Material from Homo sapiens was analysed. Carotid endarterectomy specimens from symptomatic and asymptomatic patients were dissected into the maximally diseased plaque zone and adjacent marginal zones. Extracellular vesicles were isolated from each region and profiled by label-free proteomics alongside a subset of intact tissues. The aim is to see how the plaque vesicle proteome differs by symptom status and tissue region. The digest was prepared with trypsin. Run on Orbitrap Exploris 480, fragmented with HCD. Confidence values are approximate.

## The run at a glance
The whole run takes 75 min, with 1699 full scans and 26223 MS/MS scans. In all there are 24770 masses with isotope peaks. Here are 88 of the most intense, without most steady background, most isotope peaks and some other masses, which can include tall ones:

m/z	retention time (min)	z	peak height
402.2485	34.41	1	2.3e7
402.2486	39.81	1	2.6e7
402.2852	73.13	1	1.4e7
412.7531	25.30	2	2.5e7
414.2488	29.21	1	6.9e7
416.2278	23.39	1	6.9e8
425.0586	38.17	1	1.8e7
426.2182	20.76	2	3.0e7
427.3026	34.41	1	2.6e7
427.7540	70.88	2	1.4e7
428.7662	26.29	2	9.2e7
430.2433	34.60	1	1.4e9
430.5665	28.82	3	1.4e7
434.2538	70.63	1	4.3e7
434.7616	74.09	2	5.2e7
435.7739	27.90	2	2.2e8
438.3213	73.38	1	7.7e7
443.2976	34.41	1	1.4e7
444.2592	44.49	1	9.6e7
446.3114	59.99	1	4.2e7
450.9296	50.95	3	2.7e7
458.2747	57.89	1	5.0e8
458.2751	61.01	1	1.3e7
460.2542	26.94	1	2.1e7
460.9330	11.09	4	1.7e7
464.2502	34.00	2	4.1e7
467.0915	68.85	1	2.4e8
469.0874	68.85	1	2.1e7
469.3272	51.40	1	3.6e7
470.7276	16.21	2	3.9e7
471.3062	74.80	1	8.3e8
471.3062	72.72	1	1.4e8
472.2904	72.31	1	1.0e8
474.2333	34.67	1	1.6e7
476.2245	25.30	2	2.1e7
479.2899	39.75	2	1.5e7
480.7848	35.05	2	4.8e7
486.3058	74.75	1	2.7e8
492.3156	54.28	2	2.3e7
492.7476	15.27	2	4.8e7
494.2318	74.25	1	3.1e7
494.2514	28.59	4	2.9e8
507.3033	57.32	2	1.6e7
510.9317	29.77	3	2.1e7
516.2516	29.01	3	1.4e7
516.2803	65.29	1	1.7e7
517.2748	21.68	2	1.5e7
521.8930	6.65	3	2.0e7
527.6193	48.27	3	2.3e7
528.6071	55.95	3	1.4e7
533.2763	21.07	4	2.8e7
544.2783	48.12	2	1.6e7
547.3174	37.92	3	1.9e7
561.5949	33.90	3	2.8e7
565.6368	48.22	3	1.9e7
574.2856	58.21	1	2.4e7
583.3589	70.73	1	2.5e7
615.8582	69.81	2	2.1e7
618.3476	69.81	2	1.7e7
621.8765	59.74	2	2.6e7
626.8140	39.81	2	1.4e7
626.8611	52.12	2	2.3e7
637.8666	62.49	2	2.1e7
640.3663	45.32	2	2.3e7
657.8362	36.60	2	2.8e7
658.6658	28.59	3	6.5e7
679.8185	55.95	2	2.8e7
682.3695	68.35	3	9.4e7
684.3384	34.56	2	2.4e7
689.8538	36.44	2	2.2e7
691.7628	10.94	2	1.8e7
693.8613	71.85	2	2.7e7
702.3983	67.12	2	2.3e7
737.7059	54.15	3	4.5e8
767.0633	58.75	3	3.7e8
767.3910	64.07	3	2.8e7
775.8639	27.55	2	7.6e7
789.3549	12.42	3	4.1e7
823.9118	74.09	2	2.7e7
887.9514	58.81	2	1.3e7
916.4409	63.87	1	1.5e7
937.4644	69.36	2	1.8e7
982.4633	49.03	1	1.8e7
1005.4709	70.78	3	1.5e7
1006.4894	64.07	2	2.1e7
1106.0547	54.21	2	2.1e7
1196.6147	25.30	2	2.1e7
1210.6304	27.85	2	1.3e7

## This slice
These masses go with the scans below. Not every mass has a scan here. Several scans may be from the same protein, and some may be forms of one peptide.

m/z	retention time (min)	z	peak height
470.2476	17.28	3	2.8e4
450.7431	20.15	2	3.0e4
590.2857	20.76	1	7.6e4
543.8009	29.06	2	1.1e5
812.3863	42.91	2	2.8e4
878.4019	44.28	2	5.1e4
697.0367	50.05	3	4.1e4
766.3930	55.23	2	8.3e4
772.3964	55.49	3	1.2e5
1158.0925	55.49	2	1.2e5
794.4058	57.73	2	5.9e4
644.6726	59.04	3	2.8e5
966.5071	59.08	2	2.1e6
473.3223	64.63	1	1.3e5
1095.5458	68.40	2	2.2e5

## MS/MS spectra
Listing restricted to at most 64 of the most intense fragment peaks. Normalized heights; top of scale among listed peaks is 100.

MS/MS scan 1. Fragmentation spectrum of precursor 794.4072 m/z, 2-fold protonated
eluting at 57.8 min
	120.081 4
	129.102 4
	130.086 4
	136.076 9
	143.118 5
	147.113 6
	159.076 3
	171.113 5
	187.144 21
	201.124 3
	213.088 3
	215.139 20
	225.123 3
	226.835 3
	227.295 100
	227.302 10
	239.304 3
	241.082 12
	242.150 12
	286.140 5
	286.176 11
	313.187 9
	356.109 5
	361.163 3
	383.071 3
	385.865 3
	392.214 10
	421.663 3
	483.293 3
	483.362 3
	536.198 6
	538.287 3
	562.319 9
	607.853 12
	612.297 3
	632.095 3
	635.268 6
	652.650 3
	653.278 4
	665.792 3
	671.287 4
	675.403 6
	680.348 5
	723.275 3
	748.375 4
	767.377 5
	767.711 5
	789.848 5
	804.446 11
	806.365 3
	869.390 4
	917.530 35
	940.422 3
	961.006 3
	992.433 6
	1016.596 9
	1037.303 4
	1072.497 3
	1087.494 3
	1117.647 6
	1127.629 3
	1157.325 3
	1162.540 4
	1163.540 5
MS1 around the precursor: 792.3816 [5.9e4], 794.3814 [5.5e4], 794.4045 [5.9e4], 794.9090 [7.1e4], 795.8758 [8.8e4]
Leading candidate: EEDPTVLELGITGSK
Estimated probability: 0.99
Ion assignments:
mz,ion
129.10,y1-H2O
130.09,y1-NH3
147.11,y1
241.08,b2-H2O
356.11,b3-H2O
392.21,y4
562.32,y6
607.85,y12^2+
653.28,b6-H2O
671.29,b6
675.40,y7
804.45,y8
917.53,y9
1016.60,y10
1117.65,y11

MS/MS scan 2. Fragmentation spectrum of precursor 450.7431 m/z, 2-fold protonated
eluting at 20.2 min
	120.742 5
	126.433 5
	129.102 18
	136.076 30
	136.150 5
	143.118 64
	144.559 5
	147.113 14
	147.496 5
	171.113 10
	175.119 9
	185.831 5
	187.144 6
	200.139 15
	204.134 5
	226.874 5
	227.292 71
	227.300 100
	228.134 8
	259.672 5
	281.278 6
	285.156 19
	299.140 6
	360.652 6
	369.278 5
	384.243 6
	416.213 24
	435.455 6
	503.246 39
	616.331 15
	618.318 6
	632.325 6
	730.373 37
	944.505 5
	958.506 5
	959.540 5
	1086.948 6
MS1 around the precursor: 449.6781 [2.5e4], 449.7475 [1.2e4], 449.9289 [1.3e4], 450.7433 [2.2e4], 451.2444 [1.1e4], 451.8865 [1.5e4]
Leading candidate: GINISPDGK
Estimated probability: 0.99
Ion assignments:
mz,ion
129.10,y1-H2O
143.12,a2
147.11,y1
171.11,b2
204.13,y2
285.16,b3
416.21,y4
503.25,y5
616.33,y6
730.37,y7

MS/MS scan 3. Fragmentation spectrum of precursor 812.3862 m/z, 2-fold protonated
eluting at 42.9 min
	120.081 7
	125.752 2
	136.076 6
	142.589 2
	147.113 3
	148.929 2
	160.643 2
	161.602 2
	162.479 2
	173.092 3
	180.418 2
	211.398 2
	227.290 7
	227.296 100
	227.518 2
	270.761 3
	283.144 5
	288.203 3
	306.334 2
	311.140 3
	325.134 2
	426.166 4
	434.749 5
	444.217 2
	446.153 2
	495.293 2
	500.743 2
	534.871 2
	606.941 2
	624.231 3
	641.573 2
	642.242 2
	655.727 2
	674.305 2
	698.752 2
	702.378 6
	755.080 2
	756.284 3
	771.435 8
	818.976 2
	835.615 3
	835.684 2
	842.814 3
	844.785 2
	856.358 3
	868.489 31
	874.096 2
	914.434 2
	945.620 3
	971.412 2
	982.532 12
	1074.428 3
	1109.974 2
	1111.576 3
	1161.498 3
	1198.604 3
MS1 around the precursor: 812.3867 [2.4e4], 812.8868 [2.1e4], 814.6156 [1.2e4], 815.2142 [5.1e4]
Leading candidate: FYDSENPPASEVLR
Estimated probability: 0.99
Ion assignments:
mz,ion
120.08,immonium F
136.08,immonium Y
283.14,a2
288.20,y2
311.14,b2
426.17,b3
434.75,y8^2+
446.15,int(DSEN)
624.23,b5-H2O
642.24,b5
756.28,b6
771.44,y7
868.49,y8
982.53,y9
1111.58,y10
1198.60,y11

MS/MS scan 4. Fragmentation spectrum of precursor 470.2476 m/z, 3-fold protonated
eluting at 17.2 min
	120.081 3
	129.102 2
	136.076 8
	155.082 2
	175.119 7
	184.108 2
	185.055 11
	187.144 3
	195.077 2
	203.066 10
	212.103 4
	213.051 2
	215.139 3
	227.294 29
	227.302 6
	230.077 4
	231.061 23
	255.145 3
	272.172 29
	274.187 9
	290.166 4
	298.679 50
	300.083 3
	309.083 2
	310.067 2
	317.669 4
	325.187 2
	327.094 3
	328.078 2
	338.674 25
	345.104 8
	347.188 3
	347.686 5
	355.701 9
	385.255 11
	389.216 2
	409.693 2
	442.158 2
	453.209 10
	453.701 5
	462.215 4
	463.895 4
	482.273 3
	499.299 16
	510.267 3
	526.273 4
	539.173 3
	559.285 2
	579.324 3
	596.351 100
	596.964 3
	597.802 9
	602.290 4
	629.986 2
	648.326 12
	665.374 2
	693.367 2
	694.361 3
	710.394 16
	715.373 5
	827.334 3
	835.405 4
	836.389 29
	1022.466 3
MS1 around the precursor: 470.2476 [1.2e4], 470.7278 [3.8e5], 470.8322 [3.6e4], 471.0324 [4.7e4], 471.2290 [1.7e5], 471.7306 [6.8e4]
Leading candidate: LTAGRTDPAHDVR
Estimated probability: 0.99
Ion assignments:
mz,ion
175.12,y1
187.14,a2
215.14,b2
274.19,y2
325.19,b4-H2O
347.69,y6^2+
389.22,y3
482.27,b5-NH3
499.30,b5
526.27,y4
597.80,y11^2+
648.33,y12^2+
694.36,y6
715.37,b7

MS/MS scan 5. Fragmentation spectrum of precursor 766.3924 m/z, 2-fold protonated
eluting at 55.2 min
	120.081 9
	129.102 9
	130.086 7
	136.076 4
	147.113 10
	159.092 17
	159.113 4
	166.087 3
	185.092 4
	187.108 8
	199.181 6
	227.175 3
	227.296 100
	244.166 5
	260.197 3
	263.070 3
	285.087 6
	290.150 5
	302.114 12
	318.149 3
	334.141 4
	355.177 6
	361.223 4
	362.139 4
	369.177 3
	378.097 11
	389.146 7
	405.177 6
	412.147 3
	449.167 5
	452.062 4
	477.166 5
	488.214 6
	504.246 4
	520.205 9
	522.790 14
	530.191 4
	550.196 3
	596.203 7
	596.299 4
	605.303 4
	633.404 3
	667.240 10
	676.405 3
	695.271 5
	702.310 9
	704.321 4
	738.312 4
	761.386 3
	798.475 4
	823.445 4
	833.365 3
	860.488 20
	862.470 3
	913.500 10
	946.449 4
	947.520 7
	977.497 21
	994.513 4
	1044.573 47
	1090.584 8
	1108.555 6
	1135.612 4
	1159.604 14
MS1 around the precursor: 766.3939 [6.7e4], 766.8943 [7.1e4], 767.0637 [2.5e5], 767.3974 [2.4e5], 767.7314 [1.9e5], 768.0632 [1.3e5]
Leading candidate: VSWDPSPSPVLGYK
Estimated probability: 0.99
Ion assignments:
mz,ion
129.10,y1-H2O
130.09,y1-NH3
136.08,immonium Y
147.11,y1
159.09,immonium W
159.11,a2
187.11,b2
355.18,b3-H2O
369.18,int(PSPS)
389.15,int(SWD)
488.21,b4
522.79,y10^2+
676.41,y6
860.49,y8
947.52,y9
1044.57,y10
1159.60,y11
Probably co-isolated: IITHPNFNGNTLDNDIM(ox)LIK [z=3] - b2 227.18, y2 260.20, y5 633.40, b7 823.45, y7 862.47, y8 977.50, b9 994.51, y9 1090.58, b10 1108.56

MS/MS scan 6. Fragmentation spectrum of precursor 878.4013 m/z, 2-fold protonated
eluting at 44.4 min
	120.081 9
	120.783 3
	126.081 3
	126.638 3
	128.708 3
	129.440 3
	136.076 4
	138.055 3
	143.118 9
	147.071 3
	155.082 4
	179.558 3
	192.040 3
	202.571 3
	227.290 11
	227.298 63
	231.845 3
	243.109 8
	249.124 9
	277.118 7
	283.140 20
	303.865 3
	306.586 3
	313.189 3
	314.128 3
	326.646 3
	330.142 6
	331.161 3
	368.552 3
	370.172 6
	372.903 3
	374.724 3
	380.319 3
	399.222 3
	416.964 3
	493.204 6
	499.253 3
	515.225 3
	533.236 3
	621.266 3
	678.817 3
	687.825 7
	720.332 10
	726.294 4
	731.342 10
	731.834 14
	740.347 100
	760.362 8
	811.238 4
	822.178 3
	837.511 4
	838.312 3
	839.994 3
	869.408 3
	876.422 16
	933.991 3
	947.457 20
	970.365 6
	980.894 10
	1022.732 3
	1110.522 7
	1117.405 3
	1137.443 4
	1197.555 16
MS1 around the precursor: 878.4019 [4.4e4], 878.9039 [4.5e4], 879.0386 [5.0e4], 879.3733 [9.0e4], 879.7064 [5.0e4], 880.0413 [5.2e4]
Leading candidate: FEPGQSYAGVVQYSHS
Estimated probability: 0.99
Ion assignments:
mz,ion
120.08,immonium F
136.08,immonium Y
155.08,int(PG)
243.11,y2
249.12,a2
277.12,b2
283.14,int(PGQ)
330.14,y3
370.17,int(PGQS)
493.20,y4
533.24,int(PGQSY)
621.27,y5
720.33,y6
731.34,y14-H2O^2+
731.83,y14-NH3^2+
740.35,y14^2+
876.42,y8
947.46,y9
1110.52,y10
1197.56,y11

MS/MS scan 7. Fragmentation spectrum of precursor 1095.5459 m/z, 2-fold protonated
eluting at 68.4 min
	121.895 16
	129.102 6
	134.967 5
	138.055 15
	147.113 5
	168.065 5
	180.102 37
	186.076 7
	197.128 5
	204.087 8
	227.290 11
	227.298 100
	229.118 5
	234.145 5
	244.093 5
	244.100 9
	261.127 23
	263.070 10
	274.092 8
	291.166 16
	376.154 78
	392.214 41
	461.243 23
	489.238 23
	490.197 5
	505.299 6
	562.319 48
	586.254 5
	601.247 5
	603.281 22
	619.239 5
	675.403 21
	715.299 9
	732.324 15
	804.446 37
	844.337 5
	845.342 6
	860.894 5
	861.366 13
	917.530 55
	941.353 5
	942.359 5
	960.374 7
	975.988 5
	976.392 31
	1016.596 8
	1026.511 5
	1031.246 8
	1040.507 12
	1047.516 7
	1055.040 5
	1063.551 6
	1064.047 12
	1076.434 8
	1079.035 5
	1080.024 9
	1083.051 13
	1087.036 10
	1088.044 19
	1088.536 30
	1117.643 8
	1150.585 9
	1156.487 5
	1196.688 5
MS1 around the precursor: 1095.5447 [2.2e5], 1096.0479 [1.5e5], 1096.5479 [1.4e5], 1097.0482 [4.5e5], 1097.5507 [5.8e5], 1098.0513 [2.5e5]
Relative to scan 1, the neutral mass is about 602.28 Da heavier. Recurring here: that scan's y1, y4, y6, y7, y8, y9, y10 and y11.
Leading candidate: LM(ox)DLNEEDPTVLELGITGSK
Estimated probability: 0.99
Ion assignments:
mz,ion
129.10,y1-H2O
147.11,y1
197.13,b2-CH4SO
229.12,int(DL)
234.15,y2
244.09,int(NE)
261.13,b2
263.07,int(M(ox)D)
291.17,y3
376.15,b3
392.21,y4
461.24,a4
489.24,b4
490.20,int(M(ox)DLN)
505.30,y5
562.32,y6
586.25,b5-NH3
603.28,b5
675.40,y7
715.30,b6-NH3
732.32,b6
804.45,y8
844.34,b7-NH3
861.37,b7
917.53,y9
976.39,b8
1016.60,y10
1063.55,p-CH4SO^2+
1064.05,p-CH4SO^2+ 13C
1087.04,p-NH3^2+
1117.64,y11
1156.49,b10-H2O
1196.69,y12-H2O

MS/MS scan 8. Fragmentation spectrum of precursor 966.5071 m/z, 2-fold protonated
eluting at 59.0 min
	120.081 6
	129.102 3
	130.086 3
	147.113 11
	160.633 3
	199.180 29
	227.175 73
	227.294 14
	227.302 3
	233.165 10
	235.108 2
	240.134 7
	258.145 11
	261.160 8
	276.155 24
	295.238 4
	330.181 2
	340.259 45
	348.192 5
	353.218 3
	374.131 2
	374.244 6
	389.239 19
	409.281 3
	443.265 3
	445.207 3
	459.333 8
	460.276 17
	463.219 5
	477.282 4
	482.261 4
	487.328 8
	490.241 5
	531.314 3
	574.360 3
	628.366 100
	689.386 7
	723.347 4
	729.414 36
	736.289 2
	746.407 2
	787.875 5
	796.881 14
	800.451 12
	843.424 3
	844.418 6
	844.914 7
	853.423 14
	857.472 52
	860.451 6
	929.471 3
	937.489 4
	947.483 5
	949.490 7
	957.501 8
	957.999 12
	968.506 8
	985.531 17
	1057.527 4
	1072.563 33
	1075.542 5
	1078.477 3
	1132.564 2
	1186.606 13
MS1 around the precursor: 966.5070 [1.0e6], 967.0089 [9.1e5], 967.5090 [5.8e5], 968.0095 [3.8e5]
Leading candidate: LLLFSDGNSQGATPAAIEK
Estimated probability: 0.99
Ion assignments:
mz,ion
120.08,immonium F
129.10,y1-H2O
130.09,y1-NH3
147.11,y1
199.18,a2
227.18,b2
233.17,int(LF-CO)
235.11,int(FS)
240.13,int(PAA)
258.15,y2-H2O
261.16,int(LF)
276.16,y2
330.18,int(LFS-H2O)
340.26,b3
348.19,int(LFS)
353.22,int(PAAI)
374.13,int(SDGN)
374.24,int(LLF)
389.24,y3
459.33,a4
460.28,y4
463.22,int(LFSD)
482.26,int(PAAIE)
487.33,b4
531.31,y5
574.36,b5
628.37,y6
689.39,b6
723.35,y15^2+
729.41,y7
746.41,b7
787.88,y16-H2O^2+
796.88,y16^2+
800.45,y8
843.42,b8-NH3
844.42,y17-H2O^2+
844.91,y17-NH3^2+
853.42,y17^2+
857.47,y9
860.45,b8
929.47,b9-H2O
947.48,b9
957.50,p-H2O^2+
958.00,p-NH3^2+
968.51,y10-NH3
985.53,y10
1057.53,b10-H2O
1072.56,y11
1075.54,b10
1132.56,b11
1186.61,y12

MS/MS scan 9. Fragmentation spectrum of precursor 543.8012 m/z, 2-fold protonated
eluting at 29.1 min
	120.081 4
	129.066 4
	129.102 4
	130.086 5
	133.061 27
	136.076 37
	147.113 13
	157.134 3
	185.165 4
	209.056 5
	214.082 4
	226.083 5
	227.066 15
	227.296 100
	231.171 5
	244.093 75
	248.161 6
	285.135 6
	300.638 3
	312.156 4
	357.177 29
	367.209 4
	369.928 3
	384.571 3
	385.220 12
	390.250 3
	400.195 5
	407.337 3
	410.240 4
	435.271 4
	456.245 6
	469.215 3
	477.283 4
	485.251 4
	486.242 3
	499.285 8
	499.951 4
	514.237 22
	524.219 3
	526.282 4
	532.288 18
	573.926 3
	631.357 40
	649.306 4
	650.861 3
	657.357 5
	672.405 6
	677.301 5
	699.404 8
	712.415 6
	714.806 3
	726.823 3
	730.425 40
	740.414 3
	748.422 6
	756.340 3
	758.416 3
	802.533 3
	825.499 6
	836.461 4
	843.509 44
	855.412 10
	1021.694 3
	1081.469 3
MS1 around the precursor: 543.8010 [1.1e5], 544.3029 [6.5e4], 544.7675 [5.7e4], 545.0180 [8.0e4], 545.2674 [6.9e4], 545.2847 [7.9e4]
Leading candidate: DQLVVFHTK
Estimated probability: 0.99
Ion assignments:
mz,ion
120.08,immonium F
129.10,y1-H2O
130.09,y1-NH3
147.11,y1
226.08,b2-H2O
227.07,b2-NH3
244.09,b2
248.16,y2
285.14,int(FH)
357.18,b3
367.21,y3-H2O
385.22,y3
456.25,b4
477.28,y8-H2O^2+
485.25,int(VFHT)
532.29,y4
631.36,y5
712.42,y6-H2O
730.43,y6
825.50,y7-H2O
843.51,y7

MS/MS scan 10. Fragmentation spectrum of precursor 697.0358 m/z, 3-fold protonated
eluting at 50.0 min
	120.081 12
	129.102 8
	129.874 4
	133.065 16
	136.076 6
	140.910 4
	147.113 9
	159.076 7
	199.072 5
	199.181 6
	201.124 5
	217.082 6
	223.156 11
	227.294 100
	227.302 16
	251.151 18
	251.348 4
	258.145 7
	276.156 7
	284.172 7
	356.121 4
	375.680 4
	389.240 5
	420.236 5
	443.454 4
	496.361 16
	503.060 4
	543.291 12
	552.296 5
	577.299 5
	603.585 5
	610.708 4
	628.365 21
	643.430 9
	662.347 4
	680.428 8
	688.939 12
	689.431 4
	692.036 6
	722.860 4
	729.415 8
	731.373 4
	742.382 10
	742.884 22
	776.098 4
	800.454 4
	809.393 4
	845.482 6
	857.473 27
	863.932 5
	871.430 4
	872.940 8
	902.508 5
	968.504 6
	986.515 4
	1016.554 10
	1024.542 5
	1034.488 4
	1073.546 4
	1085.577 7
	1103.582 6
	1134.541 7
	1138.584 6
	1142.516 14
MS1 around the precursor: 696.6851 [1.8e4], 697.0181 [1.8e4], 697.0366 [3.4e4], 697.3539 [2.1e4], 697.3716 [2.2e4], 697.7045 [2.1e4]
Compared with scan 8, the neutral mass is about 157.09 Da heavier. The peaks in common include that scan's y1, y2, y3, y6, y7, y8 and y9.
Leading candidate: RLLLFSDGNSQ(deam)GATPAAIEK
Estimated probability: 0.99
Ion assignments:
mz,ion
120.08,immonium F
129.10,y1-H2O
147.11,y1
258.15,y2-H2O
276.16,y2
389.24,y3
420.24,y9-H2O^2+
496.36,b4
543.29,b10-H2O^2+
552.30,b10^2+
628.37,y6
643.43,b5
722.86,b14-NH3^2+
729.42,y7
731.37,b14^2+
800.45,y8
845.48,b7
857.47,y9
902.51,b8
968.50,y10-H2O
986.52,y10
1016.55,b9
1073.55,y11
1085.58,b10-H2O
1103.58,b10

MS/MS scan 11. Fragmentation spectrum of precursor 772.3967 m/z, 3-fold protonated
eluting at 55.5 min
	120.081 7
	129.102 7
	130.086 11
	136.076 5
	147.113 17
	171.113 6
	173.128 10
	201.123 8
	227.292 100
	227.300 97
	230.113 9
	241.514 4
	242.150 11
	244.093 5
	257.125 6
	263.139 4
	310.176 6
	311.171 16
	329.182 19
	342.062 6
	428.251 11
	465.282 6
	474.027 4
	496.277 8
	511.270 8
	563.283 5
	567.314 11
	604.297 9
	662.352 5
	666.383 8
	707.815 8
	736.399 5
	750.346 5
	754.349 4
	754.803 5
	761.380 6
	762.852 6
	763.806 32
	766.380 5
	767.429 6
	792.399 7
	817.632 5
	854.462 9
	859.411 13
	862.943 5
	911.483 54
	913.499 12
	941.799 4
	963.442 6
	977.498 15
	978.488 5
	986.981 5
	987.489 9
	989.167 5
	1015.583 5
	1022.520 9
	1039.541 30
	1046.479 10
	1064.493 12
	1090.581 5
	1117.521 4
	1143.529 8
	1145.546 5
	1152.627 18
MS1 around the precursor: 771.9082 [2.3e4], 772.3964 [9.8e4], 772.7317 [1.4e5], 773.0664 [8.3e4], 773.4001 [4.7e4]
Leading candidate: VTQVYAEN(deam)GTVLQGSTVASVYK
Estimated probability: 0.95
Ion assignments:
mz,ion
129.10,y1-H2O
130.09,y1-NH3
136.08,immonium Y
147.11,y1
171.11,int(VA)
173.13,a2
201.12,b2
230.11,int(TQ)
242.15,int(LQ)
263.14,int(VY)
310.18,y2
311.17,b3-H2O
329.18,b3
428.25,b4
496.28,y4
511.27,y10-H2O^2+
567.31,y5
662.35,b6
666.38,y6
767.43,y7
854.46,y8
862.94,y17^2+
911.48,y9
963.44,b9
1022.52,y10-NH3
1039.54,y10
1046.48,b10-H2O
1064.49,b10
1145.55,b11-H2O
1152.63,y11

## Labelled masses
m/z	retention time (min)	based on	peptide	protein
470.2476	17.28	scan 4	LTAGRTDPAHDVR	COL6A1
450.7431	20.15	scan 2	GINISPDGK	PON1
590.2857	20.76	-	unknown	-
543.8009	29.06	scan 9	DQLVVFHTK	MYO1D
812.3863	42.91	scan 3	FYDSENPPASEVLR	PON1
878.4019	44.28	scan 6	FEPGQSYAGVVQYSHS	COL6A1
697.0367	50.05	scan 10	RLLLFSDGNSQ(deam)GATPAAIEK	COL6A1
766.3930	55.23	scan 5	VSWDPSPSPVLGYK	COL12A1
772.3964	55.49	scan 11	VTQVYAEN(deam)GTVLQGSTVASVYK	PON1
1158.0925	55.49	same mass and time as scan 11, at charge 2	VTQVYAEN(deam)GTVLQGSTVASVYK	PON1
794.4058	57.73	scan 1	EEDPTVLELGITGSK	PON1
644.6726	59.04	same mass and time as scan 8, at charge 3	LLLFSDGNSQGATPAAIEK	COL6A1
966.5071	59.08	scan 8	LLLFSDGNSQGATPAAIEK	COL6A1
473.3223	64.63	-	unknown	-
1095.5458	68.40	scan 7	LM(ox)DLNEEDPTVLELGITGSK	PON1

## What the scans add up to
- Scans 1, 2, 3, 7 and 11: 5 peptides of Serum paraoxonase/arylesterase 1 (PON1, P27169). These scans cover residues 87-106, 225-233, 293-306 and 317-338 of its 355 residues.
- Scans 4, 6, 8 and 10: 4 peptides of Collagen alpha-1(VI) chain (COL6A1, P12109). These scans cover residues 653-668, 860-872 and 938-957 of its 1028 residues.